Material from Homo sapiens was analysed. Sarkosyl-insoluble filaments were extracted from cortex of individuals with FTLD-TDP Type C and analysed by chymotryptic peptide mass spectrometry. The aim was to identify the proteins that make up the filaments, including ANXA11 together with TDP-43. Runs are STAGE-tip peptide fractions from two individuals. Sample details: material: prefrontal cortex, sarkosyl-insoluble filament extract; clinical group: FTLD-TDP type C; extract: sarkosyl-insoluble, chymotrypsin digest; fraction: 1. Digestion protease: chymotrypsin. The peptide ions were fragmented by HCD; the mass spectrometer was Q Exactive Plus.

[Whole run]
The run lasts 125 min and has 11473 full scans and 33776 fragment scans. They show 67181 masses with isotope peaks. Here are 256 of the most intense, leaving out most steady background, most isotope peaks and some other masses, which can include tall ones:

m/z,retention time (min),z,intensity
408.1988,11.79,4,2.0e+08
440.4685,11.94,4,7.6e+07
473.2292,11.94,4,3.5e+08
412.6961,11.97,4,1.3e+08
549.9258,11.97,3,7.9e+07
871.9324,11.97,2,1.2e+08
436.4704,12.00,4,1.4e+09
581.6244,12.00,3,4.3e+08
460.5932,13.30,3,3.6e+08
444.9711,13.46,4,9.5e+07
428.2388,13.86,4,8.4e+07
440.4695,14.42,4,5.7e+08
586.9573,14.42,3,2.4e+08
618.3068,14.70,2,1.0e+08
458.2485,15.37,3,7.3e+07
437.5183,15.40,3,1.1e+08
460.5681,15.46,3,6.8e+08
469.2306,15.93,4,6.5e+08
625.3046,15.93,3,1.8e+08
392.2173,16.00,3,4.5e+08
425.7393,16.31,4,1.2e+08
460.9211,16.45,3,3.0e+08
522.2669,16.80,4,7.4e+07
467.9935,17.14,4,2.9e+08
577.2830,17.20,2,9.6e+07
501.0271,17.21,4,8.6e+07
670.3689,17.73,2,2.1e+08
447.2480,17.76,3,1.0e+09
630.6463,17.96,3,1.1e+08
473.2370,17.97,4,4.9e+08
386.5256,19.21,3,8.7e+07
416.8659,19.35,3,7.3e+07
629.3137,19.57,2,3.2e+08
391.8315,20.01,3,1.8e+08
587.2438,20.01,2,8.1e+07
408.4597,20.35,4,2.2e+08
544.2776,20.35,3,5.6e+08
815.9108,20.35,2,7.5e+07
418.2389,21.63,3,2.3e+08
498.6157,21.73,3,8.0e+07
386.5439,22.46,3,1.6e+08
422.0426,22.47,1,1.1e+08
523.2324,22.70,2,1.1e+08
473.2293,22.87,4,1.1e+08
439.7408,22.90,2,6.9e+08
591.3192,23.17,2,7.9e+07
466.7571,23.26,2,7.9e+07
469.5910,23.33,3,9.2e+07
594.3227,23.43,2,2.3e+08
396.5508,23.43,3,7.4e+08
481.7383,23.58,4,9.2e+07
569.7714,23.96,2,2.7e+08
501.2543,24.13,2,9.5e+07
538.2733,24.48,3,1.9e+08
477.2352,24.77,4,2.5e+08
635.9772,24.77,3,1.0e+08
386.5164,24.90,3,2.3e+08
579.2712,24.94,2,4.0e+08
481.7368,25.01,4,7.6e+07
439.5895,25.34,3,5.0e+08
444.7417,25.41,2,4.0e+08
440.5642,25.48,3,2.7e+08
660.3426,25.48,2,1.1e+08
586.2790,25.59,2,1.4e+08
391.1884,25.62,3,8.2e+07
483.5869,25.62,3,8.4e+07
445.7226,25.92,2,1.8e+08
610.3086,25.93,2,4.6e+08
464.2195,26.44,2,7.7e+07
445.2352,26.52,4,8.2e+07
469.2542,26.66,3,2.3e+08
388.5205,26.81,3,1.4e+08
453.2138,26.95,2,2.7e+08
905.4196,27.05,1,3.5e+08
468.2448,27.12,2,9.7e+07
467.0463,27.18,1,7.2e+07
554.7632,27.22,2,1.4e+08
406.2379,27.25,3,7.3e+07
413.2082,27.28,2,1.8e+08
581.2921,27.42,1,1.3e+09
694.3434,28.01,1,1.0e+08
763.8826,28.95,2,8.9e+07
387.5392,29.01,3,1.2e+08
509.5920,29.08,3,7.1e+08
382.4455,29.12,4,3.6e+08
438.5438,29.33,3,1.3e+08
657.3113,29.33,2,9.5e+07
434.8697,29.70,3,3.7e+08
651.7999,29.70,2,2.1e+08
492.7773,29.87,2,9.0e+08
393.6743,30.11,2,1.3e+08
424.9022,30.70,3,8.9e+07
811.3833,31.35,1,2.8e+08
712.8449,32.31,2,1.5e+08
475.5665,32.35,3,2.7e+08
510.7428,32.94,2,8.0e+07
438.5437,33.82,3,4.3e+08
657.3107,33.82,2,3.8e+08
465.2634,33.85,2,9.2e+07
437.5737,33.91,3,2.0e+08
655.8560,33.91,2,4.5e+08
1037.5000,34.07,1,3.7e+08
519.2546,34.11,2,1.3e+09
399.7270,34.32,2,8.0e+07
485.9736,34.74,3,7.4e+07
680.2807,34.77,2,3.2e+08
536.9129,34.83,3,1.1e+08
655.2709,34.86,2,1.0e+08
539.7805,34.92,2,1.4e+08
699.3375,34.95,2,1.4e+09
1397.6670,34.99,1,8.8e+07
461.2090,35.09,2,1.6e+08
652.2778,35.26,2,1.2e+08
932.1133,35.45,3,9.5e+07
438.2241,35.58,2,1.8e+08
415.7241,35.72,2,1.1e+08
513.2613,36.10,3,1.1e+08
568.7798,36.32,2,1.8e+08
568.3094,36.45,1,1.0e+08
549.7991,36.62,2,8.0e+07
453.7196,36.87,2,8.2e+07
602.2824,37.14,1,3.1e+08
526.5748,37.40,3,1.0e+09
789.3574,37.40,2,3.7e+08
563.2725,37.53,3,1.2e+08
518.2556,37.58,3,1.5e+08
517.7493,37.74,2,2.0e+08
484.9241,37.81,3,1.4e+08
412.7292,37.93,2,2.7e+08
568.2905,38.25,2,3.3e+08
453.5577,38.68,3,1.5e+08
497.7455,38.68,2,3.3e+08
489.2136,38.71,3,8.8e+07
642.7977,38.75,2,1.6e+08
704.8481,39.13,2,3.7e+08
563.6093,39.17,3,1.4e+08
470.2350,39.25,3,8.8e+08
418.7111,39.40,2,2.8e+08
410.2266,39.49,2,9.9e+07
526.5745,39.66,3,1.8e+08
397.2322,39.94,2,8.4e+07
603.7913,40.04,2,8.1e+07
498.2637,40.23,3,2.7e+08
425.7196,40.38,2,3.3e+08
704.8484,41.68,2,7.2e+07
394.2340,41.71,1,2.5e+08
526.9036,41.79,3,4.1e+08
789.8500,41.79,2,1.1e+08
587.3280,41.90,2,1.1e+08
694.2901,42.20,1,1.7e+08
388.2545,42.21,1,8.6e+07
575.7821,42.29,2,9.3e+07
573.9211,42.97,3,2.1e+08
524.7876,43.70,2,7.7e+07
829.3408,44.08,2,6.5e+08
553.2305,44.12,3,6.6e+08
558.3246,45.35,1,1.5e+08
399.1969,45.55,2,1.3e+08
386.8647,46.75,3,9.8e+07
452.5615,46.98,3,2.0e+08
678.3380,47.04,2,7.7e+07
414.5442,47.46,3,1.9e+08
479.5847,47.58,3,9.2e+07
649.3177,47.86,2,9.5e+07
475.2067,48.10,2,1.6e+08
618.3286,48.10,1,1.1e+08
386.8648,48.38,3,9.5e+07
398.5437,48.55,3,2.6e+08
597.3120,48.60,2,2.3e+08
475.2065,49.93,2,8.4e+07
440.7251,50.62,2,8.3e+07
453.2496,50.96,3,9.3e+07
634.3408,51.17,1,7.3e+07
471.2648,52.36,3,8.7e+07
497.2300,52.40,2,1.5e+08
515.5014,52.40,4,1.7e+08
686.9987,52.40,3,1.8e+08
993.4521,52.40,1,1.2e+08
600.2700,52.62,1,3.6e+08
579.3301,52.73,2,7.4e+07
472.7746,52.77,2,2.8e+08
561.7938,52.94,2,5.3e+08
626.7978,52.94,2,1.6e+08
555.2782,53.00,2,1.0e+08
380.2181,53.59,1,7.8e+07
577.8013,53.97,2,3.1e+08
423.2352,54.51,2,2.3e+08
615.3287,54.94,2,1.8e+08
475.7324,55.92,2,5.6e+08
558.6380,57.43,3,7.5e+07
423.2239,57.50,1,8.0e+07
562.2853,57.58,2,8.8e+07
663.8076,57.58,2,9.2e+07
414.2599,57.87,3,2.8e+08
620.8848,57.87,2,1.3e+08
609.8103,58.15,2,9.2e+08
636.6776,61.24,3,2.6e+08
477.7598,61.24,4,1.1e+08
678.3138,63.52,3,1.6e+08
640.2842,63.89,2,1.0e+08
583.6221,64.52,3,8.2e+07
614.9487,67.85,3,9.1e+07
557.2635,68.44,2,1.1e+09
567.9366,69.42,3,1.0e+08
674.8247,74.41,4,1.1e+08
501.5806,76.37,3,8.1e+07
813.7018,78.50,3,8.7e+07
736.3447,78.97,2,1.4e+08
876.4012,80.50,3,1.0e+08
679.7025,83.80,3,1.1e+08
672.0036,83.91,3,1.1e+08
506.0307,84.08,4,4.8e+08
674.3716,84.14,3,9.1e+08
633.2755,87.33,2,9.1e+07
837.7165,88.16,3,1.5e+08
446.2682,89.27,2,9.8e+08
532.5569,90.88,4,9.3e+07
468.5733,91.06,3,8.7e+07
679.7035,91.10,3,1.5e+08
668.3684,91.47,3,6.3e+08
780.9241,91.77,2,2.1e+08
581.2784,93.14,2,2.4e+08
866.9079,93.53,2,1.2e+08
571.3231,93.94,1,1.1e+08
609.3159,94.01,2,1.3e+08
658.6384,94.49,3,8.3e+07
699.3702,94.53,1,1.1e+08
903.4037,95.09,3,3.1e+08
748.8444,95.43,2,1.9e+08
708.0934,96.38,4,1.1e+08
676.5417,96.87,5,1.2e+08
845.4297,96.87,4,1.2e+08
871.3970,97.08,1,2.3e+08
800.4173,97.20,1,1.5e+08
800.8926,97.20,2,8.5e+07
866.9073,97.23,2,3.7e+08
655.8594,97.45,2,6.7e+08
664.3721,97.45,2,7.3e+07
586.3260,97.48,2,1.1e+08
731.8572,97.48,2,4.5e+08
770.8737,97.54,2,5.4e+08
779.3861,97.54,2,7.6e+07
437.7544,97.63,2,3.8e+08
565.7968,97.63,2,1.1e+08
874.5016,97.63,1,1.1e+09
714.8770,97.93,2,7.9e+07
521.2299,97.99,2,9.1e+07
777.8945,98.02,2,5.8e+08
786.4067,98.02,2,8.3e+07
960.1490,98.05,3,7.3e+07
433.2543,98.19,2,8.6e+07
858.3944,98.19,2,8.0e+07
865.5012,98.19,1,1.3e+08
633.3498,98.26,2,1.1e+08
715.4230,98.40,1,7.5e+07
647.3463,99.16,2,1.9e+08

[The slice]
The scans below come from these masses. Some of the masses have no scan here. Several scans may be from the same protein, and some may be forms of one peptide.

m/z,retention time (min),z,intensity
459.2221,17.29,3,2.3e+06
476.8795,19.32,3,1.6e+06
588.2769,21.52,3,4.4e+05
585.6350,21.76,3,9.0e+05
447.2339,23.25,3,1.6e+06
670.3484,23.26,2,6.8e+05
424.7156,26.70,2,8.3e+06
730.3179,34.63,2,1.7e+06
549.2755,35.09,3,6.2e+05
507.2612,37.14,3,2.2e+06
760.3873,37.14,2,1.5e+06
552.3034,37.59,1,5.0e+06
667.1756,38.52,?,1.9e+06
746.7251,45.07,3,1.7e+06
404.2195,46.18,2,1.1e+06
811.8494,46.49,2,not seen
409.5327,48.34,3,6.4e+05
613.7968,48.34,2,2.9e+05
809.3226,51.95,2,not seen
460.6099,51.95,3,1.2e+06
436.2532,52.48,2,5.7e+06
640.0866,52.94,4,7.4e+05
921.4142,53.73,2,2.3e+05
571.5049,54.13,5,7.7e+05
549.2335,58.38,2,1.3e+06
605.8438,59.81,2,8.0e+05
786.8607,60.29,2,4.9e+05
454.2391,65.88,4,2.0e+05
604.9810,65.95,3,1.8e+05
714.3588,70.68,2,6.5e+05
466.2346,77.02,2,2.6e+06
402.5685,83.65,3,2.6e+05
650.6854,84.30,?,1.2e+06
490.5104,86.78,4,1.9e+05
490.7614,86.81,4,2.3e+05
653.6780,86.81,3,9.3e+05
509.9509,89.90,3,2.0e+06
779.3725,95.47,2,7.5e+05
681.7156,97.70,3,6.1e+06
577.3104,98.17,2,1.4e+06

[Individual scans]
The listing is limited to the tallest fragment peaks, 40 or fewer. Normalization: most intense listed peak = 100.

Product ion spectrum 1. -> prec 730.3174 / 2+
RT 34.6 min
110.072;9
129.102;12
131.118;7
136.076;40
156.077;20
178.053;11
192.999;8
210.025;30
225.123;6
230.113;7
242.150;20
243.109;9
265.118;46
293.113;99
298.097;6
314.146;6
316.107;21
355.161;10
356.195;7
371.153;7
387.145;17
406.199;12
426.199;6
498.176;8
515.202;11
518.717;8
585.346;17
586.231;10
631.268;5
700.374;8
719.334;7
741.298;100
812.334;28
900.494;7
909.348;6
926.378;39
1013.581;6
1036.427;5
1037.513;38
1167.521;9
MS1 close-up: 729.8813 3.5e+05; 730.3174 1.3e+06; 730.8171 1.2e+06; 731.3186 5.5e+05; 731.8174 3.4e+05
Assigned peaks: H immonium at 110.07; Y immonium at 136.08; y1 at 156.08; internal-IQ at 242.15; internal-QN at 243.11; a2 at 265.12; b2 at 293.11; y2-H2O at 298.10; internal-QNA at 314.15; y2 at 316.11; internal-PEQ at 355.16; internal-IQN at 356.20; y6^2+ at 371.15; y3 at 387.15; b3 at 406.20; internal-APEQ at 426.20; y4-NH3 at 498.18; y4 at 515.20; y9-H2O^2+ at 518.72; internal-PEQAC(+57.02) at 586.23; b5-NH3 at 631.27; b6 at 719.33; y6 at 741.30; y7 at 812.33; y8-NH3 at 909.35; y8 at 926.38; y9-H2O at 1036.43; y10 at 1167.52
Rank 1: YEIQNAPEQAC(+57.02)H
Chance of being right: 99%
Also possible: none found
Source protein: 14-3-3 protein gamma (YWHAG, P61981)

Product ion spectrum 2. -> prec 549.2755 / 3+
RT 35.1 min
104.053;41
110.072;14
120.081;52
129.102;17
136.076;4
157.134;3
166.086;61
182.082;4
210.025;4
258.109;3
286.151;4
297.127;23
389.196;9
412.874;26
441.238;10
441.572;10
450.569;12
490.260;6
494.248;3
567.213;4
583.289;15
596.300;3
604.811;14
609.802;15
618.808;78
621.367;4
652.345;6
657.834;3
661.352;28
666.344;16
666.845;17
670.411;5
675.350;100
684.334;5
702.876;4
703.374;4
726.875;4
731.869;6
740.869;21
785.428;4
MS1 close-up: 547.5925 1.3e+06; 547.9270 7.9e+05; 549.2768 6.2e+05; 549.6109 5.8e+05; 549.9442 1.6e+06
Assigned peaks: M immonium at 104.05; H immonium at 110.07; F immonium at 120.08; y1 at 166.09; internal-GEA at 258.11; b2 at 286.15; y2 at 297.13; b8^2+ at 490.26; b10^2+ at 583.29; b11-H2O^2+ at 609.80; b11^2+ at 618.81; b12-H2O^2+ at 666.34; b12-H2O^2+ M+1 at 666.85; b12^2+ at 675.35; b13-H2O^2+ at 731.87; b13^2+ at 740.87; b6 at 785.43
Rank 1: REKQKDGHGEAIMF
Chance of being right: 99%
Also possible: none found
Source protein: Protein-arginine deiminase type-2 (PADI2, Q9Y2J8)

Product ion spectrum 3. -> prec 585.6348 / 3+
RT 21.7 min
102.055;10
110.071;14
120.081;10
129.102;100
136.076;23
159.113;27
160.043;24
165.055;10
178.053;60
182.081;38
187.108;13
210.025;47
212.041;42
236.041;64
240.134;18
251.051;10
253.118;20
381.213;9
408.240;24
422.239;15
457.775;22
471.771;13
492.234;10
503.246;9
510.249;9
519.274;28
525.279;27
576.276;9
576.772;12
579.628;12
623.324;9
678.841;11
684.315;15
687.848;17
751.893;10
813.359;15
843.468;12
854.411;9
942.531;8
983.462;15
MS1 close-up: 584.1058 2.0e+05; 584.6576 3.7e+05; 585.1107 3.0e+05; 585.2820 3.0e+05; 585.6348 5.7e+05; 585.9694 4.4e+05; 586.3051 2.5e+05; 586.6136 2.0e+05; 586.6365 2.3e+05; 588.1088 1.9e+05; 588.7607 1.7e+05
Assigned peaks: E immonium at 102.06; Y immonium at 136.08; y1 at 182.08; y2 at 253.12; y3 at 381.21; b8^2+ at 422.24; b9^2+ at 471.77; y4 at 510.25; prec-H2O^3+ at 579.63; b12^2+ at 623.32; b13-H2O^2+ at 678.84; y6 at 684.32; b13^2+ at 687.85; b14^2+ at 751.89; y7 at 813.36; b8 at 843.47; b9 at 942.53
Rank 1: TGEKRATVVESSEKAY
Chance of being right: 90%
Also possible: none found
Source protein: 14-3-3 protein gamma (YWHAG, P61981)

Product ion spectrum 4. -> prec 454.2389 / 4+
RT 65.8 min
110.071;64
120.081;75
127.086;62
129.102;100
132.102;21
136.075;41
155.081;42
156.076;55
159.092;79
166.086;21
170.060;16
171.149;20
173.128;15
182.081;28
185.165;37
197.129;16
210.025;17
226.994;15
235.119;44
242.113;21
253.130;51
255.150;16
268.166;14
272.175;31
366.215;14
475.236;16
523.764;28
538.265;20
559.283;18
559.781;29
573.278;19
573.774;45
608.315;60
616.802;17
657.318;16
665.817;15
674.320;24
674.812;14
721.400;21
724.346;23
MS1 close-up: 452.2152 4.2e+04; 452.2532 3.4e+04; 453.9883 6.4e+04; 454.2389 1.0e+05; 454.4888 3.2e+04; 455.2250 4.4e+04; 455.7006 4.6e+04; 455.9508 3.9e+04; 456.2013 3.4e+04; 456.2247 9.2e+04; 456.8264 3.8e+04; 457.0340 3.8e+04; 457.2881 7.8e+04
Assigned peaks: H immonium at 110.07; a2 at 127.09; Y immonium at 136.08; b2 at 155.08; W immonium at 159.09; y1 at 182.08; b3 at 268.17; y8^2+ at 475.24; y9^2+ at 523.76; y10^2+ at 616.80; y11-NH3^2+ at 665.82; y11^2+ at 674.32
Rank 1: GPLVVDWPHKAESKSY via the M+1 peak
Chance of being right: 90%
Also possible: none found
Source protein: Cytoplasmic polyadenylation element-binding protein 3 (CPEB3, Q8NE35) (or a close relative)

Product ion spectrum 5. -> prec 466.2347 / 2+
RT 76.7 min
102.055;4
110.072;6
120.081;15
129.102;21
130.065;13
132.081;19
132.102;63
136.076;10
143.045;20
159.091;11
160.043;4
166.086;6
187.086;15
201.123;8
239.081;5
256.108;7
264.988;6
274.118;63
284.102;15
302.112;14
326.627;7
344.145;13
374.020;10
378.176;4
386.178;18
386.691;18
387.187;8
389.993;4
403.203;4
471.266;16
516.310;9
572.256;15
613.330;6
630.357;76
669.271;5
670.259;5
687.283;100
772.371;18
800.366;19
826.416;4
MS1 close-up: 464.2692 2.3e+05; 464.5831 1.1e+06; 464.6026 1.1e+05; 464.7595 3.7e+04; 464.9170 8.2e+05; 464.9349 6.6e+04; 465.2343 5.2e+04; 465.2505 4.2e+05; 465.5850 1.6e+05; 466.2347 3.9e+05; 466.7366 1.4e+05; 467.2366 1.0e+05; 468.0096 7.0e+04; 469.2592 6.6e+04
Assigned peaks: y1 at 132.10; W immonium at 159.09; a2 at 274.12; b2-H2O at 284.10; b2 at 302.11; b5^2+ at 344.15; internal-NRD at 386.18; y4 at 516.31; b4 at 572.26; y5-NH3 at 613.33; y5 at 630.36; b5-H2O at 669.27; b5-NH3 at 670.26; b5 at 687.28; a6 at 772.37; b6 at 800.37
Rank 1: DWNRDIL
Chance of being right: 98%
Also possible: none found
Source protein: Protein-arginine deiminase type-2 (PADI2, Q9Y2J8)

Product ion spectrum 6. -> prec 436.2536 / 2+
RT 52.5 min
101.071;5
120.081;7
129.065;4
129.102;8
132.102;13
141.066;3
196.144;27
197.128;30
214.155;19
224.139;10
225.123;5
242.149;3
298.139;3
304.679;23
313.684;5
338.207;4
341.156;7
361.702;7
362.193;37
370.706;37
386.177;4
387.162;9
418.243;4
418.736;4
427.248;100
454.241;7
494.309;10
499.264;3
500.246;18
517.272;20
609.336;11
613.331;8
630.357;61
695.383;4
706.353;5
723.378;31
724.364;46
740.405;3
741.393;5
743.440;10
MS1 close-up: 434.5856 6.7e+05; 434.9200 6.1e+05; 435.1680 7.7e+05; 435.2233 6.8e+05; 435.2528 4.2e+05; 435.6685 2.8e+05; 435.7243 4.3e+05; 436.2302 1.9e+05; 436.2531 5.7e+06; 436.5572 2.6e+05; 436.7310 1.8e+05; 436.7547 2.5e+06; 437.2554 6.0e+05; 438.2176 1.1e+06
Assigned peaks: a1 at 101.07; y1 at 132.10; a2 at 214.16; b2-H2O at 224.14; b2-NH3 at 225.12; b2 at 242.15; b5-H2O^2+ at 304.68; b5^2+ at 313.68; b3-NH3 at 338.21; b6-H2O^2+ at 361.70; b6-NH3^2+ at 362.19; b6^2+ at 370.71; internal-RDN at 386.18; prec-H2O^2+ at 427.25; b4-NH3 at 494.31; y4-H2O at 499.26; y4-NH3 at 500.25; y4 at 517.27; b5-NH3 at 609.34; y5-NH3 at 613.33; y5 at 630.36; b6-NH3 at 723.38; b6 at 740.41; y6 at 743.44
Rank 1: QLLRDNL
Chance of being right: 99%
Also possible: none found
Source protein: 14-3-3 protein gamma (YWHAG, P61981) (or a close relative)

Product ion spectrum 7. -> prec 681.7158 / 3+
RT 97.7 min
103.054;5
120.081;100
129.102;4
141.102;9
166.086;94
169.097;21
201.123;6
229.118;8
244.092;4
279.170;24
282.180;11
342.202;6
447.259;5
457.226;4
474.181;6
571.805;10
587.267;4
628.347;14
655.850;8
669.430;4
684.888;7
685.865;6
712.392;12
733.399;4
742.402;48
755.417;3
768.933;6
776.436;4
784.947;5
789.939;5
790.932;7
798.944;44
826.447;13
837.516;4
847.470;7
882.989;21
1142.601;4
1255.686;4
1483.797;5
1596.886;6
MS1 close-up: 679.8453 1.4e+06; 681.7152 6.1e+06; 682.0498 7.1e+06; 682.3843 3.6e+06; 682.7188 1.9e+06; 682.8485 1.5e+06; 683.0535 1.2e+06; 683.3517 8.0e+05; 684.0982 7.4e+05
Assigned peaks: F immonium at 120.08; b2^2+ at 129.10; internal-PA-CO at 141.10; y1 at 166.09; internal-PA at 169.10; internal-DI-CO at 201.12; internal-DI at 229.12; internal-QD at 244.09; y2 at 279.17; internal-LPA at 282.18; internal-DII at 342.20; y4 at 447.26; internal-DIID at 457.23; internal-TEQD at 474.18; b10^2+ at 571.81; b11^2+ at 628.35; b6 at 669.43; b12^2+ at 684.89; b13-H2O^2+ at 733.40; b13^2+ at 742.40; b14-H2O^2+ at 789.94; b14^2+ at 798.94; b15^2+ at 847.47; b16^2+ at 882.99; b10 at 1142.60; b11 at 1255.69; b13 at 1483.80; b14 at 1596.89
Rank 1: KKELGLTEQDIIDLPALF
Chance of being right: 99%
Also possible: none found
Source protein: Protein-arginine deiminase type-2 (PADI2, Q9Y2J8)

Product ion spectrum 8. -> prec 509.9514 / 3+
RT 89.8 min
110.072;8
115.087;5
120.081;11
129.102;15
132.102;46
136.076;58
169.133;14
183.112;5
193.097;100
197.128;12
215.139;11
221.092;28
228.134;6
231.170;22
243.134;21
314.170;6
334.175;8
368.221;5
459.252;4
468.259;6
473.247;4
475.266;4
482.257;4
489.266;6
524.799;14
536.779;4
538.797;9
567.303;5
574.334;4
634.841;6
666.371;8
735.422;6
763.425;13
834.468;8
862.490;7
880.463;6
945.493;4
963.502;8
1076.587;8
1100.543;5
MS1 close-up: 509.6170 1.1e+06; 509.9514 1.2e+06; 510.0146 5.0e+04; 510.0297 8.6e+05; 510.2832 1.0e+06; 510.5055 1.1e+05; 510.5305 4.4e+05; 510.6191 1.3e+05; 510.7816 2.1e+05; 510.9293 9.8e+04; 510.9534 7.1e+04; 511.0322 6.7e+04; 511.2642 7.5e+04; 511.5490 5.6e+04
Assigned peaks: H immonium at 110.07; F immonium at 120.08; y1 at 132.10; Y immonium at 136.08; internal-PV-CO at 169.13; a2 at 193.10; internal-PV at 197.13; internal-IE-CO at 215.14; b2 at 221.09; y2 at 231.17; internal-IE at 243.13; internal-IEA at 314.17; b3 at 334.18; internal-PHKGF at 567.30; b10 at 1100.54
Rank 1: GYIEAPHKGFPVVL via the M+1 peak
Chance of being right: 90%
Also possible: none found
Source protein: Protein-arginine deiminase type-2 (PADI2, Q9Y2J8)

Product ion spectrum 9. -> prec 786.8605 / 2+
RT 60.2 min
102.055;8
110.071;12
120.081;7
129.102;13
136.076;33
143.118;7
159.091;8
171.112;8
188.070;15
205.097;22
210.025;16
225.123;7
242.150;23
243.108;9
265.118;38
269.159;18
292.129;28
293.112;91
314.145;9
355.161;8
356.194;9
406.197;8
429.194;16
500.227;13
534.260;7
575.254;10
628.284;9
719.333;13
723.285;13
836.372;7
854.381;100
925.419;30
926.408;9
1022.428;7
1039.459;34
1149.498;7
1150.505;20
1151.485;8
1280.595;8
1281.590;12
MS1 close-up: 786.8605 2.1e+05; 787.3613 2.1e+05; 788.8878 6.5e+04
Compared with scan 1, the neutral mass is about 113.09 Da heavier. Recurring here: scan 1's b2, b3 and b6. Shifted by that mass: that scan's y1 to 269.16 (y2 here), y2 to 429.19 (y3 here), y3 to 500.23 (y4 here), y4 to 628.28 (y5 here), y6 to 854.38 (y7 here).
Assigned peaks: E immonium at 102.06; H immonium at 110.07; Y immonium at 136.08; internal-IQ at 242.15; internal-QN at 243.11; a2 at 265.12; y2 at 269.16; b2 at 293.11; internal-QNA at 314.15; internal-PEQ at 355.16; internal-IQN at 356.19; b3 at 406.20; y3 at 429.19; y4 at 500.23; b4 at 534.26; y10-H2O^2+ at 575.25; y5 at 628.28; b6 at 719.33; internal-PEQAC(+57.02)H at 723.29; y7-H2O at 836.37; y7 at 854.38; y8 at 925.42; y9-NH3 at 1022.43; y9 at 1039.46; y10-H2O at 1149.50; y10-NH3 at 1150.51; y11 at 1280.60; y11 M+1 at 1281.59
Rank 1: YEIQNAPEQAC(+57.02)HL
Chance of being right: 99%
Also possible: none found
Source protein: 14-3-3 protein gamma (YWHAG, P61981)

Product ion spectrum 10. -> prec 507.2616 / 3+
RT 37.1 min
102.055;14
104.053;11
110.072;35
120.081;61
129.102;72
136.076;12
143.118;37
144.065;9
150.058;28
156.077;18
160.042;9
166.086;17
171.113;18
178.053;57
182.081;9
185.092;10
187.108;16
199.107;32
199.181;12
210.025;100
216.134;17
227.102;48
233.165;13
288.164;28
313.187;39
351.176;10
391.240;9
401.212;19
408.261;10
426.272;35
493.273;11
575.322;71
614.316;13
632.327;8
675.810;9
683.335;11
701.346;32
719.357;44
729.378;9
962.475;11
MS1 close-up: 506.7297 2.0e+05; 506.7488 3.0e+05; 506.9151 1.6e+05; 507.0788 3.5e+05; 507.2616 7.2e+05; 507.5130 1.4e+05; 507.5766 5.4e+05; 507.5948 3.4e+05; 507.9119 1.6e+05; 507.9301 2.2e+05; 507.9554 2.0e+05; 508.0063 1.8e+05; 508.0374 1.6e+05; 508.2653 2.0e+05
Assigned peaks: E immonium at 102.06; M immonium at 104.05; y1 at 150.06; b2-NH3 at 199.11; b2 at 216.13; y5^2+ at 288.16; internal-PSK at 313.19; b7-H2O^2+ at 351.18; y3 at 391.24; y7^2+ at 401.21; internal-PSKI at 426.27; y5 at 575.32; b6-H2O at 614.32; b6 at 632.33; b7-H2O at 701.35; b7 at 719.36
Rank 1: KSVESTSPEPSKIM
Chance of being right: 90%
Also possible: none found
Source protein: Protein SON (SON, P18583)

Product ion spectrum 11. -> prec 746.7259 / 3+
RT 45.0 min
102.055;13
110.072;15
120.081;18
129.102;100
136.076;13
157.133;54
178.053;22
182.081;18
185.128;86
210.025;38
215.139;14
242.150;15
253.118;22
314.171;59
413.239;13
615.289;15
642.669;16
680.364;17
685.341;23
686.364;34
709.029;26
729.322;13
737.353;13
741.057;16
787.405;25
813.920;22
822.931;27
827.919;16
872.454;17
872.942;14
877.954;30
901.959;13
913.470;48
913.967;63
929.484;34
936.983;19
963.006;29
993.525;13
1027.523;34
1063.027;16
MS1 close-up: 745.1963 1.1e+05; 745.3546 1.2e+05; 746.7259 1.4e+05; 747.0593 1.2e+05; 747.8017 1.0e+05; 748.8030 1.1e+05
Relative to scan 3, the neutral mass is about 483.27 Da heavier. Shared peaks include scan 3's y1 and y2. Moved by the same mass, divided by the ion's charge: that scan's b13^2+ to 929.48 (b18^2+ here), b14^2+ to 993.53 (b19^2+ here).
Assigned peaks: E immonium at 102.06; Y immonium at 136.08; a2 at 157.13; y1 at 182.08; b2 at 185.13; y2 at 253.12; b3 at 314.17; b4 at 413.24; y20^3+ at 709.03; prec-NH3^3+ at 741.06; y16^2+ at 877.95; y17^2+ at 913.47; y17^2+ M+1 at 913.97; b18^2+ at 929.48; y18^2+ at 963.01; b19^2+ at 993.53; y19^2+ at 1027.52
Rank 1: LAEVATGEKRATVVESSEKAY
Chance of being right: 90%
Also possible: none found
Source protein: 14-3-3 protein gamma (YWHAG, P61981)

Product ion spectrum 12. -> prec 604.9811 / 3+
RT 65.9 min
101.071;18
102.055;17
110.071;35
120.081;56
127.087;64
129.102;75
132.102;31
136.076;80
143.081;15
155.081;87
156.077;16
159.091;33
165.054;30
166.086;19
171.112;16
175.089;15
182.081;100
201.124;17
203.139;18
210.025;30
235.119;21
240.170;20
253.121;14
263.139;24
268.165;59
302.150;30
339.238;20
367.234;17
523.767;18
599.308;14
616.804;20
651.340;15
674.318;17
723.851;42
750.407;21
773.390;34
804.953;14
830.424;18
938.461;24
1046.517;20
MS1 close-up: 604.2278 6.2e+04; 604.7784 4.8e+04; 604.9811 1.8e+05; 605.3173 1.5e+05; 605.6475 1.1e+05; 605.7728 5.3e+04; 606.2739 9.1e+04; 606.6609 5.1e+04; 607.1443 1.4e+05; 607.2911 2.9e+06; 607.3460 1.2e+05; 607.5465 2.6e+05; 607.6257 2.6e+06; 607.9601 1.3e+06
Assigned peaks: E immonium at 102.06; H immonium at 110.07; a2 at 127.09; Y immonium at 136.08; b2 at 155.08; W immonium at 159.09; y1 at 182.08; internal-PH at 235.12; a3 at 240.17; b3 at 268.17; a4 at 339.24; b4 at 367.23; y9^2+ at 523.77; prec-NH3^3+ at 599.31; y10^2+ at 616.80; y11^2+ at 674.32; y12^2+ at 723.85; y13^2+ at 773.39; y9 at 1046.52
Rank 1: GPLVVDWPHKAESKSY
Chance of being right: 90%
Also possible: none found
Source protein: Cytoplasmic polyadenylation element-binding protein 3 (CPEB3, Q8NE35) (or a close relative)

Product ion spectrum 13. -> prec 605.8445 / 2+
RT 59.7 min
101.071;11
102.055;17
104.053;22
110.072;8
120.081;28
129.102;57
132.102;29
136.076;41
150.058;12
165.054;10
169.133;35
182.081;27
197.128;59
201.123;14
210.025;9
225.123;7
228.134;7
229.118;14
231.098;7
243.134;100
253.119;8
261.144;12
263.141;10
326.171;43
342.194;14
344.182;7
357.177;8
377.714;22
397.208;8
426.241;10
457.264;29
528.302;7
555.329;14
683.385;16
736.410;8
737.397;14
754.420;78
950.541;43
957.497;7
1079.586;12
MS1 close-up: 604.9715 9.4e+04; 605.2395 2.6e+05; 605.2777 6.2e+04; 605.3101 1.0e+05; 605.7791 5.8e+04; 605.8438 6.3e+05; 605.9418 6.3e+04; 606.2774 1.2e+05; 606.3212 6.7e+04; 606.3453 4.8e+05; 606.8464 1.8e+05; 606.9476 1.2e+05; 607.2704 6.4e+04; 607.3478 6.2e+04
Assigned peaks: Q immonium at 101.07; E immonium at 102.06; y1 at 132.10; internal-PV-CO at 169.13; internal-PV at 197.13; internal-VE-CO at 201.12; internal-QV at 228.13; internal-VE at 229.12; y2-H2O at 243.13; y2 at 261.14; internal-PVE at 326.17; b6^2+ at 342.19; b7^2+ at 377.71; internal-APVE at 397.21; b8^2+ at 426.24; y4 at 457.26; y5 at 528.30; b5 at 555.33; b6 at 683.39; b7-H2O at 736.41; b7-NH3 at 737.40; b7 at 754.42; b9 at 950.54; b10 at 1079.59
Rank 1: KAQQVQAPVEL
Chance of being right: 99%
Also possible: none found
Source protein: Protein-arginine deiminase type-2 (PADI2, Q9Y2J8) (or a close relative)

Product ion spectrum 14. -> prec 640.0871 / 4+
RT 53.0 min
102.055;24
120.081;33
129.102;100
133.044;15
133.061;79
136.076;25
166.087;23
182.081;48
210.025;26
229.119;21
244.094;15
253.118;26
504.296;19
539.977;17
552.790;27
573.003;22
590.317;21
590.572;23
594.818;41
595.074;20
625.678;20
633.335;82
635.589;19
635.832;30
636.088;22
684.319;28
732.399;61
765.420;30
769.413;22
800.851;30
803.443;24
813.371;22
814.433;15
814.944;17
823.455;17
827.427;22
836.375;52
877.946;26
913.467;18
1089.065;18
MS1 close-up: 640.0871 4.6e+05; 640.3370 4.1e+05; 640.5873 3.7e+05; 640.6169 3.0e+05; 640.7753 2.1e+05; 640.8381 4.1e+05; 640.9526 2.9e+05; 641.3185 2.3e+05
Compared with scan 11, this peptide measures about 319.16 Da heavier. Shared peaks include scan 11's y1, y2, y16^2+ and y17^2+. Moved by the same mass, divided by the ion's charge: that scan's b2 to 504.30 (b4 here), b3 to 633.34 (b5 here), b4 to 732.40 (b6 here), b18^2+ to 1089.07 (b20^2+ here).
Assigned peaks: E immonium at 102.06; Y immonium at 136.08; y1 at 182.08; internal-EV at 229.12; y2 at 253.12; b4 at 504.30; b5 at 633.34; prec-H2O^4+ at 635.59; prec-NH3^4+ at 635.83; prec-NH3^4+ M+1 at 636.09; y6 at 684.32; b6 at 732.40; b7 at 803.44; y7 at 813.37; b15-NH3^2+ at 814.94; b15^2+ at 823.46; y15^2+ at 827.43; y16^2+ at 877.95; y17^2+ at 913.47; b20^2+ at 1089.07
Rank 1: RYLAEVATGEKRATVVESSEKAY
Chance of being right: 99%
Also possible: none found
Source protein: 14-3-3 protein gamma (YWHAG, P61981)

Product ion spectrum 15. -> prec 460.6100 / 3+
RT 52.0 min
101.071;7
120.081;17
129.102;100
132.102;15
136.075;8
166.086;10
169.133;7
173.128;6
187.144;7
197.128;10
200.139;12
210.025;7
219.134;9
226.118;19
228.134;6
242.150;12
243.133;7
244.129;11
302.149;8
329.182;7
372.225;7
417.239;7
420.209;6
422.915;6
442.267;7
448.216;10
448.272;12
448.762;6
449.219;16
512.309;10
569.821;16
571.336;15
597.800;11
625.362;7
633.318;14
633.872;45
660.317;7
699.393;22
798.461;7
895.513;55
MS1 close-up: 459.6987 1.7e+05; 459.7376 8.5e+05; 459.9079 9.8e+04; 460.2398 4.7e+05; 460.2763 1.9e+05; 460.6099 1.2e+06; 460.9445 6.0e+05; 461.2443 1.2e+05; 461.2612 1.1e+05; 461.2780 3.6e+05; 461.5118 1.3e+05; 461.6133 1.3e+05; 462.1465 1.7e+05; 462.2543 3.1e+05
Assigned peaks: Q immonium at 101.07; y2 at 302.15; internal-KDK at 372.23; y10^3+ at 422.92; y8^2+ at 512.31; y9^2+ at 569.82; y4 at 571.34; y10-NH3^2+ at 625.36; y10^2+ at 633.87; y5 at 699.39; y6 at 798.46; y7 at 895.51
Rank 1: IKDKPVQIRPW
Chance of being right: 99%
Also possible: none found
Source protein: Cytoplasmic polyadenylation element-binding protein 3 (CPEB3, Q8NE35) (or a close relative)

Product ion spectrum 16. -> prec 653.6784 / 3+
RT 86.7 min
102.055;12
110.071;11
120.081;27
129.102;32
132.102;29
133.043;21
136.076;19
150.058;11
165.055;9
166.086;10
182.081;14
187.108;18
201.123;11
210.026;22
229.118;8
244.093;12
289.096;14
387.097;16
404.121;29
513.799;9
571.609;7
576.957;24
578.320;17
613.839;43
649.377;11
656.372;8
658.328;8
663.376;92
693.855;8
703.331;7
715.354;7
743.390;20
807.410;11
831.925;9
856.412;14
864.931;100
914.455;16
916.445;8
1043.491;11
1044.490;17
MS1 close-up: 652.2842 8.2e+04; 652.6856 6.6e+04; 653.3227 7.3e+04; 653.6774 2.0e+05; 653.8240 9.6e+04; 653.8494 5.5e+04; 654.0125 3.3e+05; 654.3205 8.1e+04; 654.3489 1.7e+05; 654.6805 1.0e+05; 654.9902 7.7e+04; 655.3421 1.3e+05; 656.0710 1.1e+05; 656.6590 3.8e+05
Assigned peaks: E immonium at 102.06; y1 at 132.10; C(cam) immonium at 133.04; internal-QD at 244.09; internal-C(+57.02)Q at 289.10; internal-C(+57.02)QD at 404.12; b8^2+ at 513.80; b9^2+ at 578.32; b10^2+ at 613.84; b5 at 656.37; b11^2+ at 663.38; b12^2+ at 743.39; b13^2+ at 807.41; b14-NH3^2+ at 856.41; b14^2+ at 864.93; b15^2+ at 914.46
Rank 1: REKIEKELEAVC(+57.02)QDVL
Chance of being right: 99%
Also possible: none found
Source protein: 14-3-3 protein gamma (YWHAG, P61981)

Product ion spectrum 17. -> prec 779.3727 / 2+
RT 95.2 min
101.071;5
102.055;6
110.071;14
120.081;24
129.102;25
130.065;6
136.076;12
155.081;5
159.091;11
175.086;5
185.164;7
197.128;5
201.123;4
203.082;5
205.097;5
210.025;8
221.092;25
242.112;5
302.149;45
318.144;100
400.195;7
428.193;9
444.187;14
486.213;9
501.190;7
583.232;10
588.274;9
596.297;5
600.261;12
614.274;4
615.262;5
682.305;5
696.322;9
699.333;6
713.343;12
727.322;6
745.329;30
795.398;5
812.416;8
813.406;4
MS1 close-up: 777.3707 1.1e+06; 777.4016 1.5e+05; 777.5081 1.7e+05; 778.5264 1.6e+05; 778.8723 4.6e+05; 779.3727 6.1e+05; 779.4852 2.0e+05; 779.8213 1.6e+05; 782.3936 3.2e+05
Assigned peaks: nothing assigned
Rank 1: no confident match

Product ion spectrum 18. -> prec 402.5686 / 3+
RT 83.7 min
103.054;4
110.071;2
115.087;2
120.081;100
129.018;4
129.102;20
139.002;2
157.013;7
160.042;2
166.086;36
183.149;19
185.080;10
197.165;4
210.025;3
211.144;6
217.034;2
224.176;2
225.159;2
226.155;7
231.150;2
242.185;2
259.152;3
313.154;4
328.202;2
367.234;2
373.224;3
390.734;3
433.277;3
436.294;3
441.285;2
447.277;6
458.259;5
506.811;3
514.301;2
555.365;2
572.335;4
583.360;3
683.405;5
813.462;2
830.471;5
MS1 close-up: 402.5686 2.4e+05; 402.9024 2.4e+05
Assigned peaks: F immonium at 120.08; y1 at 166.09; internal-PI-CO at 183.15; internal-PI at 211.14; b2-H2O at 224.18; b2-NH3 at 225.16; internal-PK at 226.16; b2 at 242.19; y2 at 313.15; b7^2+ at 390.73; internal-PKPI at 436.29; b8^2+ at 447.28; b4 at 458.26; internal-PKPIF at 583.36; b6 at 683.41
Rank 1: KLSEPKPIFF
Chance of being right: 98%
Also possible: none found
Source protein: Protein SON (SON, P18583)

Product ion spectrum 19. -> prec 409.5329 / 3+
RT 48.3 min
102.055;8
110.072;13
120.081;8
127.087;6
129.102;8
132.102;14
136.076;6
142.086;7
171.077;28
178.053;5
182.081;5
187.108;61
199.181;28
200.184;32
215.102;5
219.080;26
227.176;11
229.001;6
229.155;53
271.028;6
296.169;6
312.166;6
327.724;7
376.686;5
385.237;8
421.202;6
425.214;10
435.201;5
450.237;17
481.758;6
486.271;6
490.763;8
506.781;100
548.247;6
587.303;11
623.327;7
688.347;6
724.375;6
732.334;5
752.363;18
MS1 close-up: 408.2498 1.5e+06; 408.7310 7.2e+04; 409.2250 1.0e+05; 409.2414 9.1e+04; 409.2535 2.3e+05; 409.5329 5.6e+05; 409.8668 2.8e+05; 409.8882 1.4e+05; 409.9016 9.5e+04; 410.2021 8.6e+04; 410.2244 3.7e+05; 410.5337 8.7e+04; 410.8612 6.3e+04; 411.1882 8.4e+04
Assigned peaks: E immonium at 102.06; H immonium at 110.07; y1 at 132.10; a2 at 219.08; y2 at 229.16; y7-H2O^2+ at 425.21; b7^2+ at 435.20; y8-H2O^2+ at 481.76; internal-IRTD at 486.27; y8^2+ at 490.76; b9^2+ at 548.25; b6 at 732.33
Rank 1: DMIRTDHEPL
Chance of being right: 99%
Also possible: none found
Source protein: Cytoplasmic polyadenylation element-binding protein 3 (CPEB3, Q8NE35)

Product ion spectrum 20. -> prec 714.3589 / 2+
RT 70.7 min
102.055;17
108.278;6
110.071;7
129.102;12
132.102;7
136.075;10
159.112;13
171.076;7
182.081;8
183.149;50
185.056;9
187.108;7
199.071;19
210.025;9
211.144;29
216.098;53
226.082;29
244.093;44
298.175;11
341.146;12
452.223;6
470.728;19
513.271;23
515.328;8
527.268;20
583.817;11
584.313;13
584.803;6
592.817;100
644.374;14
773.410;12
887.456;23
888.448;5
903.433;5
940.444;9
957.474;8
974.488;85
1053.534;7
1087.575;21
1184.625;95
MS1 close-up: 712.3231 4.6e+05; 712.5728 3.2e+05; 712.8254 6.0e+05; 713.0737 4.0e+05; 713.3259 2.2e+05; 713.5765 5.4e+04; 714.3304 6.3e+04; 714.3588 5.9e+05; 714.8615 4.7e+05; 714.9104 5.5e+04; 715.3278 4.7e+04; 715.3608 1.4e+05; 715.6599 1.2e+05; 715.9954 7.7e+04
Assigned peaks: E immonium at 102.06; y1 at 132.10; internal-PL-CO at 183.15; internal-PL at 211.14; a2 at 216.10; b2-H2O at 226.08; b2 at 244.09; internal-PLS at 298.18; b3 at 341.15; y4 at 515.33; y10-H2O^2+ at 583.82; y10-H2O^2+ M+1 at 584.31; y10^2+ at 592.82; y5 at 644.37; y6 at 773.41; y7 at 887.46; y8 at 974.49; y9 at 1087.58; y10 at 1184.63
Rank 1: NEPLSNEERNLL
Chance of being right: 99%
Also possible: none found
Source protein: 14-3-3 protein gamma (YWHAG, P61981)

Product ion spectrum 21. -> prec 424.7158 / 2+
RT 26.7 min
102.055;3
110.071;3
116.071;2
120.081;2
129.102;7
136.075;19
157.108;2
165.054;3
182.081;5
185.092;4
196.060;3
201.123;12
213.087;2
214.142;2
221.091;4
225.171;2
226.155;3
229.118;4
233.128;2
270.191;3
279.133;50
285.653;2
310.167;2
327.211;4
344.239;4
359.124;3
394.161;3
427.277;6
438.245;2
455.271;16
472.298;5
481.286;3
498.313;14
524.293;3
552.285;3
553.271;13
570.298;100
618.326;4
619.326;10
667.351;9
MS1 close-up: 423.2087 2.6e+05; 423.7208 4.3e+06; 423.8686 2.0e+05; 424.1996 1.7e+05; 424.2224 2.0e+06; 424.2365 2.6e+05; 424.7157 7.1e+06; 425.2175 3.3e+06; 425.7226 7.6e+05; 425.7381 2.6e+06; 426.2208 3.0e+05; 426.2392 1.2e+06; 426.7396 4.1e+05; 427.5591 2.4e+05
Assigned peaks: Y immonium at 136.08; y1 at 182.08; internal-DP-CO at 185.09; internal-DP at 213.09; b2 at 270.19; y2 at 279.13; b5^2+ at 285.65; b3 at 327.21; y3 at 394.16; a4 at 427.28; b4-NH3 at 438.25; b4 at 455.27; b5-H2O at 552.29; b5-NH3 at 553.27; b5 at 570.30; b6 at 667.35
Rank 1: RLGQDPY
Chance of being right: 99%
Also possible: none found
Source protein: Protein SON (SON, P18583)

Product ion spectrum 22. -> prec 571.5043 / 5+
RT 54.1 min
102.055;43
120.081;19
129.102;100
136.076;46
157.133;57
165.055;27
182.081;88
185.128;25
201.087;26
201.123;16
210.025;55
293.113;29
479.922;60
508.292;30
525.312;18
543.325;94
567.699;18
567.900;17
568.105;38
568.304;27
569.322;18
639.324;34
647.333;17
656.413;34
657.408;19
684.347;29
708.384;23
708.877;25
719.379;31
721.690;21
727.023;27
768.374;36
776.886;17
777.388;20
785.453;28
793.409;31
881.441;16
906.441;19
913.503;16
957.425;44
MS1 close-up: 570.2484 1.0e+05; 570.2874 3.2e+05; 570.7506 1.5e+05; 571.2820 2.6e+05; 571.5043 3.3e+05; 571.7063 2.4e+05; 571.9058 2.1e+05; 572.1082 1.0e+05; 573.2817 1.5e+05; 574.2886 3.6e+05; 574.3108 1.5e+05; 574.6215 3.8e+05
Assigned peaks: E immonium at 102.06; b2-NH3^2+ at 120.08; Y immonium at 136.08; y1 at 182.08; internal-IS at 201.12; y12^3+ at 479.92; y4 at 508.29; b5-H2O at 525.31; b5 at 543.33; prec-H2O^5+ at 567.70; prec-NH3^5+ at 567.90; prec-NH3^5+ M+1 at 568.11; prec-NH3^5+ M+2 at 568.30; y9^2+ at 569.32; y5 at 639.32; y17^3+ at 647.33; b6 at 656.41; b13^2+ at 708.38; y12^2+ at 719.38; y6 at 768.37; y13^2+ at 776.89; y13^2+ M+1 at 777.39; b7 at 785.45; y7 at 881.44; y16^2+ at 906.44; b8 at 913.50
Rank 1: RVISSIEQKTSADGNEKKIEMVRAY via the M+1 peak
Chance of being right: 99%
Also possible: none found
Source protein: 14-3-3 protein gamma (YWHAG, P61981)

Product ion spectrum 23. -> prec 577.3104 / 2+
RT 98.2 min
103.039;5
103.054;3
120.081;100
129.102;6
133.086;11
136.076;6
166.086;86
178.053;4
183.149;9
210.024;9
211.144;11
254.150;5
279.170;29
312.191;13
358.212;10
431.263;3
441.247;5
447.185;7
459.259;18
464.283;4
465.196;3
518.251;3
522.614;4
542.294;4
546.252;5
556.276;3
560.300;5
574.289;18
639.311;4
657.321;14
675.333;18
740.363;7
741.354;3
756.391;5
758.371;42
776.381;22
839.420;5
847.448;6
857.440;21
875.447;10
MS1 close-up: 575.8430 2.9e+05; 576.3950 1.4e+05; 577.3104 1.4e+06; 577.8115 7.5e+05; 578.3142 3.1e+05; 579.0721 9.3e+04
Assigned peaks: F immonium at 120.08; y1 at 166.09; internal-PI-CO at 183.15; internal-PI at 211.14; y2 at 279.17; b3 at 312.19; internal-PIF at 358.21; a4 at 431.26; b4-H2O at 441.25; b4 at 459.26; internal-FTDT at 465.20; b5-H2O at 542.29; internal-PIFTD at 574.29; b6-H2O at 657.32; b6 at 675.33; b7-H2O at 758.37; b7 at 776.38; a8 at 847.45; b8-H2O at 857.44; b8 at 875.45
Rank 1: TPIFTDTVIF
Chance of being right: 99%
Also possible: none found
Source protein: Protein-arginine deiminase type-2 (PADI2, Q9Y2J8)

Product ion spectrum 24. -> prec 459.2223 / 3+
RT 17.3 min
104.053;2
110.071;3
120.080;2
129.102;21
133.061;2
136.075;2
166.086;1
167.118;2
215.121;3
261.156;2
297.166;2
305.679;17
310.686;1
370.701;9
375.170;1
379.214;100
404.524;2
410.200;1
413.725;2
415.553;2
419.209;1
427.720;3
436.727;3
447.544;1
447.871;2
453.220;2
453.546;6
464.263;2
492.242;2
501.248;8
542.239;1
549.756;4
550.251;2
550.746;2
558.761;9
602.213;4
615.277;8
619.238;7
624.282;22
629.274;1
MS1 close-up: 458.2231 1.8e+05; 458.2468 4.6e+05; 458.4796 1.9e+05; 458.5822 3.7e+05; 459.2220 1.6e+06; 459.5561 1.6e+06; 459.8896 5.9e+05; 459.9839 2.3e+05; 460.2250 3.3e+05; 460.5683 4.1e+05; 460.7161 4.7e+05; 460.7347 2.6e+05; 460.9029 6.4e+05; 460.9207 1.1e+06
Assigned peaks: M immonium at 104.05; H immonium at 110.07; F immonium at 120.08; y1 at 166.09; y5^2+ at 310.69; y6-NH3^2+ at 370.70; b3 at 375.17; y6^2+ at 379.21; y7-H2O^2+ at 427.72; y7^2+ at 436.73; prec-H2O^3+ at 453.22; prec-NH3^3+ at 453.55; y4 at 464.26; y8-H2O^2+ at 492.24; y8^2+ at 501.25; y9-H2O^2+ at 549.76; y9-NH3^2+ at 550.25; y9^2+ at 558.76; b5-NH3 at 602.21; y10-H2O^2+ at 615.28; b5 at 619.24; y10^2+ at 624.28
Rank 1: KMDEDHRARAF
Chance of being right: 99%
Also possible: none found
Source protein: Protein-arginine deiminase type-2 (PADI2, Q9Y2J8)

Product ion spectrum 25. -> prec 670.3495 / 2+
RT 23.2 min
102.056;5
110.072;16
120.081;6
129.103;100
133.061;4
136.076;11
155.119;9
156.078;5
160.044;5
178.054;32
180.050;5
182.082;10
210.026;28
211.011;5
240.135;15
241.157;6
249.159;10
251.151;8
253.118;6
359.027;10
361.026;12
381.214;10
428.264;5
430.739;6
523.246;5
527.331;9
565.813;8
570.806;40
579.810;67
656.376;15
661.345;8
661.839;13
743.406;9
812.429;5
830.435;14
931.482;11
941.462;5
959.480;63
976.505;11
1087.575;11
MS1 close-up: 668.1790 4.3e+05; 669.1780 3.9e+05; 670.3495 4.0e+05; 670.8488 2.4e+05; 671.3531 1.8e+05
Against scan 3, this peptide measures about 415.20 Da lighter. Recurring here: that scan's y1, y2 and y3. Shifted by that mass: scan 3's b8 to 428.26 (b4 here), b9 to 527.33 (b5 here).
Assigned peaks: E immonium at 102.06; Y immonium at 136.08; y1 at 182.08; y2 at 253.12; y3 at 381.21; b4 at 428.26; b5 at 527.33; b11-H2O^2+ at 570.81; b11^2+ at 579.81; b6 at 656.38; prec-H2O^2+ at 661.35; prec-NH3^2+ at 661.84; b7 at 743.41; b8-H2O at 812.43; b8 at 830.44; a9 at 931.48; b9-H2O at 941.46; b9 at 959.48; b10 at 1087.58
Rank 1: RATVVESSEKAY
Chance of being right: 90%
Also possible: none found
Source protein: 14-3-3 protein gamma (YWHAG, P61981)

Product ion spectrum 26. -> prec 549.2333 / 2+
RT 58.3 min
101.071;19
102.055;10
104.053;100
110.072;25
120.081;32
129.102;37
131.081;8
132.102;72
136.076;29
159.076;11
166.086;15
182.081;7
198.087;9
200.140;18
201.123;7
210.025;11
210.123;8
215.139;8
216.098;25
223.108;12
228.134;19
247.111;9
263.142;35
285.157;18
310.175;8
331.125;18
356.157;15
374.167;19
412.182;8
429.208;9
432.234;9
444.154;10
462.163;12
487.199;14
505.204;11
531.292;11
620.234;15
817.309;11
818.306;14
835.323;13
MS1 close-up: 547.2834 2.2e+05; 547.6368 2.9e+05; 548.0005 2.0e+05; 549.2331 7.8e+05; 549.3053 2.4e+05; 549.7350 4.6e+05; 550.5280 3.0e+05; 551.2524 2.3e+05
Assigned peaks: Q immonium at 101.07; M immonium at 104.05; a2 at 131.08; y1 at 132.10; b2 at 159.08; internal-NT-H2O at 198.09; internal-NT at 216.10; y2 at 263.14; internal-DSQ at 331.13; b4-H2O at 356.16; b4 at 374.17; internal-NTMD at 462.16; b5-H2O at 487.20; b5 at 505.20; b6 at 620.23; b8-H2O at 817.31; b8 at 835.32
Rank 1: ASNTMDSQML
Chance of being right: 99%
Also possible: none found
Source protein: Protein SON (SON, P18583)

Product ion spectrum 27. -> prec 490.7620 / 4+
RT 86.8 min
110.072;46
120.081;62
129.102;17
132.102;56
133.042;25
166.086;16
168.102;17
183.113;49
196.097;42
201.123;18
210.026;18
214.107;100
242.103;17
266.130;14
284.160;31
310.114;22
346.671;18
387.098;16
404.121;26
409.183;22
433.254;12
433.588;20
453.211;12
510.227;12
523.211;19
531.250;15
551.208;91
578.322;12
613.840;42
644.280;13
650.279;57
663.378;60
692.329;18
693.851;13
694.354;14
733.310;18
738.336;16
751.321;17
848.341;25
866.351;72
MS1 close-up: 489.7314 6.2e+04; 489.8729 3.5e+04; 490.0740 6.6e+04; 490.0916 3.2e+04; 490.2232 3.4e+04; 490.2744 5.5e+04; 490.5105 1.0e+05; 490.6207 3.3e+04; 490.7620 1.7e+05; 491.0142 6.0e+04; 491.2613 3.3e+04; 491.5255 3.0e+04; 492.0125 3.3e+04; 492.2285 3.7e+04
Assigned peaks: y1 at 132.10; C(cam) immonium at 133.04; b9^2+ at 578.32; b10^2+ at 613.84; b11^2+ at 663.38
Rank 1: REKIEKELEAVC(+57.02)QDVL via the M+1 peak
Chance of being right: 90%
Also possible: none found
Source protein: 14-3-3 protein gamma (YWHAG, P61981)

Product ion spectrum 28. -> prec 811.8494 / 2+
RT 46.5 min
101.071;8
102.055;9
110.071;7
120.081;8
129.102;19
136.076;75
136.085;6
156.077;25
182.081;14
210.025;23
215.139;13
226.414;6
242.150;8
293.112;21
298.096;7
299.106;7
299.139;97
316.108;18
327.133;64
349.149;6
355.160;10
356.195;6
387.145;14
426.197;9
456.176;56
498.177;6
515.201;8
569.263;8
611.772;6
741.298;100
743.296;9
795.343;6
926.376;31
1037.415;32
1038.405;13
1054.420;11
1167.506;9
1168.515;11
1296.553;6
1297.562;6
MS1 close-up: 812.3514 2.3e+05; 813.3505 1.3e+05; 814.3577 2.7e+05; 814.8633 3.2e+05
Compared with scan 1, the neutral mass is about 163.06 Da heavier. The peaks in common include scan 1's y1, y2, y3, y4, y6, y8 and y10. Shifted by that mass: scan 1's b2 to 456.18 (b3 here), b3 to 569.26 (b4 here).
Assigned peaks: Q immonium at 101.07; E immonium at 102.06; H immonium at 110.07; Y immonium at 136.08; y1 at 156.08; internal-IQ at 242.15; internal-YE at 293.11; y2-H2O at 298.10; a2 at 299.14; y2 at 316.11; b2 at 327.13; internal-PEQ at 355.16; internal-IQN at 356.20; y3 at 387.15; internal-APEQ at 426.20; b3 at 456.18; y4-NH3 at 498.18; y4 at 515.20; b4 at 569.26; y6 at 741.30; y8 at 926.38; y9-NH3 at 1037.42; y9 at 1054.42; y10 at 1167.51; y10 M+1 at 1168.52; y11 at 1296.55; y11 M+1 at 1297.56
Rank 1: YYEIQNAPEQAC(+57.02)H
Chance of being right: 99%
Also possible: none found
Source protein: 14-3-3 protein gamma (YWHAG, P61981)

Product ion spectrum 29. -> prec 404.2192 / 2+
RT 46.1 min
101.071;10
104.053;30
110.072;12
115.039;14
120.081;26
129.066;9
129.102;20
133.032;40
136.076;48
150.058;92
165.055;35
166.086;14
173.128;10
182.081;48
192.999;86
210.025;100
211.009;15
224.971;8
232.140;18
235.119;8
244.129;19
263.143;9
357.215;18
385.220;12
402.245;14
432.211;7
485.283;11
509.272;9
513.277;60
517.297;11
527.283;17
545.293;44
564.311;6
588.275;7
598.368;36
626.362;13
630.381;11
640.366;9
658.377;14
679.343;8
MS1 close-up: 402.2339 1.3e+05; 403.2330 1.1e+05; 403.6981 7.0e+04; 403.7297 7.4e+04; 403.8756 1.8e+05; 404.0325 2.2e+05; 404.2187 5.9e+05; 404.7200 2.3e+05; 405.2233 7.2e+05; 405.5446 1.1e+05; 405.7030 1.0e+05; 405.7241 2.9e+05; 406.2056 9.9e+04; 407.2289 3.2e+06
Assigned peaks: M immonium at 104.05; y1 at 150.06; b2 at 244.13; y2 at 263.14; b4 at 432.21; a5 at 517.30; b5-H2O at 527.28; b5 at 545.29; y5 at 564.31; a6 at 630.38; b6-H2O at 640.37; b6 at 658.38
Rank 1: KDSTLIM
Chance of being right: 99%
Also possible: none found
Source protein: 14-3-3 protein gamma (YWHAG, P61981) (or a close relative)

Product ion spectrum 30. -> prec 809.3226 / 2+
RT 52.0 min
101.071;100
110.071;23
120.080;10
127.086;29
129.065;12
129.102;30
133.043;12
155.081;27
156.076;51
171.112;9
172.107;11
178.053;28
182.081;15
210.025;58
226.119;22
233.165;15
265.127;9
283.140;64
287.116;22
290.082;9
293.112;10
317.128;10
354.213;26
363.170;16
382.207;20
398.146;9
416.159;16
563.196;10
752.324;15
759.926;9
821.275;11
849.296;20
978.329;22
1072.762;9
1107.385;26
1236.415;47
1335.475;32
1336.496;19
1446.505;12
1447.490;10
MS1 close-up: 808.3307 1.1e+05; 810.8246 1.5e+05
Assigned peaks: Q immonium at 101.07; H immonium at 110.07; a2 at 127.09; C(cam) immonium at 133.04; b2 at 155.08; y1 at 156.08; internal-PQ at 226.12; b3-H2O at 265.13; b3 at 283.14; y2 at 287.12; internal-EC(+57.02) at 290.08; a4 at 354.21; b4 at 382.21; y3-H2O at 398.15; y3 at 416.16; internal-EC(+57.02)C(+57.02)L at 563.20; y6 at 849.30; y7 at 978.33; y8 at 1107.39; y9 at 1236.42; y10 at 1335.48; y11-NH3 at 1446.51
Rank 1: GPQVEEEC(+57.02)C(+57.02)LEMH
Chance of being right: 99%
Also possible: none found
Source protein: Protein-arginine deiminase type-2 (PADI2, Q9Y2J8)

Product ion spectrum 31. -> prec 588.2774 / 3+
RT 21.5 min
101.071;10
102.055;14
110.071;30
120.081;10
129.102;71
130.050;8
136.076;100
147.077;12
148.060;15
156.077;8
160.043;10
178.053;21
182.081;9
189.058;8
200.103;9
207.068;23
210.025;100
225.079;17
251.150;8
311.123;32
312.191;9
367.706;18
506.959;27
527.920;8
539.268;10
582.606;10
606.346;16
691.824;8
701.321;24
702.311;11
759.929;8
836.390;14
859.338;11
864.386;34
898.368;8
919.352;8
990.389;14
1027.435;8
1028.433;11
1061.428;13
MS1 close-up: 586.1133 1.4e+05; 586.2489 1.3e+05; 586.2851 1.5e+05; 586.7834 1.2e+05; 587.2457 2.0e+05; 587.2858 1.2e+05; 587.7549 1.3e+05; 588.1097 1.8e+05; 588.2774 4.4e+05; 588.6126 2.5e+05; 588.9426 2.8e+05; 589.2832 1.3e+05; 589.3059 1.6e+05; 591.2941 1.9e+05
Assigned peaks: Q immonium at 101.07; E immonium at 102.06; H immonium at 110.07; Y immonium at 136.08; y1 at 182.08; b2 at 200.10; b6^2+ at 367.71; prec-NH3^3+ at 582.61; b5 at 606.35; y8 at 898.37
Rank 1: AQIRHQMAEDSKADY
Chance of being right: 90%
Also possible: none found
Source protein: Formin-binding protein 1 (FNBP1, Q96RU3)

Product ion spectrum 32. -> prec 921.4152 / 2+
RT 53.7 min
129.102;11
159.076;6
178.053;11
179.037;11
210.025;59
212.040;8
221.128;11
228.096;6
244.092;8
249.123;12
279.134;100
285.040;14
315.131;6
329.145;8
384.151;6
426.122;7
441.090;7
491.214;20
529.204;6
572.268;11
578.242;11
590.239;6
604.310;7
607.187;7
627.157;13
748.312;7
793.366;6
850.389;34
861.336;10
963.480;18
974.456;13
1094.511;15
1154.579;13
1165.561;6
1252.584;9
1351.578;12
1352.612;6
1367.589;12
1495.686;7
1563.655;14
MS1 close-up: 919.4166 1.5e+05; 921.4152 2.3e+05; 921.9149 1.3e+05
Assigned peaks: b2 at 159.08; b3-H2O at 228.10; internal-QD at 244.09; y2 at 279.13; b4-H2O at 329.15; y4 at 491.21; y5 at 578.24; b6 at 590.24; b8 at 748.31; y7 at 793.37; y8 at 850.39; b9-H2O at 861.34; y9 at 963.48; y10 at 1094.51; y11 at 1165.56; y12 at 1252.58; y13 at 1367.59; y14 at 1495.69
Rank 1: ASSTQDSAMLGSKSPDPY
Chance of being right: 99%
Also possible: none found
Source protein: Protein SON (SON, P18583)

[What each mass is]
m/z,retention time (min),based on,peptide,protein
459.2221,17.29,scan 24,KMDEDHRARAF,PADI2
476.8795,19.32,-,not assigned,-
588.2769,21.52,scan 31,AQIRHQMAEDSKADY,FNBP1
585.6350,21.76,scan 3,TGEKRATVVESSEKAY,YWHAG
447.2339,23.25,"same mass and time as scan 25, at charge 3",RATVVESSEKAY,YWHAG
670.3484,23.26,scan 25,RATVVESSEKAY,YWHAG
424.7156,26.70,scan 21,RLGQDPY,SON
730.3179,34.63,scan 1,YEIQNAPEQAC(+57.02)H,YWHAG
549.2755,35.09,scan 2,REKQKDGHGEAIMF,PADI2
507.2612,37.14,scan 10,KSVESTSPEPSKIM,SON
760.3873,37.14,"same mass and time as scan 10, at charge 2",KSVESTSPEPSKIM,SON
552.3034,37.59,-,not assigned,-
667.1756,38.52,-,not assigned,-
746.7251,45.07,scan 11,LAEVATGEKRATVVESSEKAY,YWHAG
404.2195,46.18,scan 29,KDSTLIM,YWHAG (or a close relative)
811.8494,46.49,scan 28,YYEIQNAPEQAC(+57.02)H,YWHAG
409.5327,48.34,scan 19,DMIRTDHEPL,CPEB3
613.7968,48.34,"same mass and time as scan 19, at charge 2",DMIRTDHEPL,CPEB3
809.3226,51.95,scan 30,GPQVEEEC(+57.02)C(+57.02)LEMH,PADI2
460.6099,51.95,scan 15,IKDKPVQIRPW,CPEB3 (or a close relative)
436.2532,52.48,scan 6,QLLRDNL,YWHAG (or a close relative)
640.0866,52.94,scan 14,RYLAEVATGEKRATVVESSEKAY,YWHAG
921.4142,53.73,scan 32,ASSTQDSAMLGSKSPDPY,SON
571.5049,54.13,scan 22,RVISSIEQKTSADGNEKKIEMVRAY via the M+1 peak,YWHAG
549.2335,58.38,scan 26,ASNTMDSQML,SON
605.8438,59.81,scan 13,KAQQVQAPVEL,PADI2 (or a close relative)
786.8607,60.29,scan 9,YEIQNAPEQAC(+57.02)HL,YWHAG
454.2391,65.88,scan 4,GPLVVDWPHKAESKSY via the M+1 peak,CPEB3 (or a close relative)
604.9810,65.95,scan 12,GPLVVDWPHKAESKSY,CPEB3 (or a close relative)
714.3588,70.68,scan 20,NEPLSNEERNLL,YWHAG
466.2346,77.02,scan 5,DWNRDIL,PADI2
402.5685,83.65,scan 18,KLSEPKPIFF,SON
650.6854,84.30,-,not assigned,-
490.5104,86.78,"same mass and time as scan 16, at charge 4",REKIEKELEAVC(+57.02)QDVL,YWHAG
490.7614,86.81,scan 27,REKIEKELEAVC(+57.02)QDVL via the M+1 peak,YWHAG
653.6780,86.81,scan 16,REKIEKELEAVC(+57.02)QDVL,YWHAG
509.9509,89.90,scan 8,GYIEAPHKGFPVVL via the M+1 peak,PADI2
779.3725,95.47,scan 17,not assigned,-
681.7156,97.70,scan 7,KKELGLTEQDIIDLPALF,PADI2
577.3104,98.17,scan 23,TPIFTDTVIF,PADI2

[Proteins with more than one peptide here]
- Scans 1, 3, 6, 9, 11, 14, 16, 20, 22, 25, 27, 28 and 29: 12 peptides of 14-3-3 protein gamma (YWHAG, P61981). These scans cover residues 34-45, 61-101, 132-154, 183-196 and 217-230 of its 247 residues. 2 of the peptides could also come from a close relative.
- Scans 2, 5, 7, 8, 13, 23, 24 and 30: 8 peptides of Protein-arginine deiminase type-2 (PADI2, Q9Y2J8). These scans cover residues 283-292, 356-369, 452-462, 502-515, 549-584 and 605-617 of its 665 residues. 1 of the peptides could also come from a close relative.
- Scans 4, 12, 15 and 19: 3 peptides of Cytoplasmic polyadenylation element-binding protein 3 (CPEB3, Q8NE35). These scans cover residues 355-364, 465-480 and 520-530 of its 698 residues. 2 of the peptides could also come from a close relative.
- Scans 10, 18, 21, 26 and 32: 5 peptides of Protein SON (SON, P18583). These scans cover residues 277-290, 727-736, 897-914, 943-949 and 2144-2153 of its 2426 residues.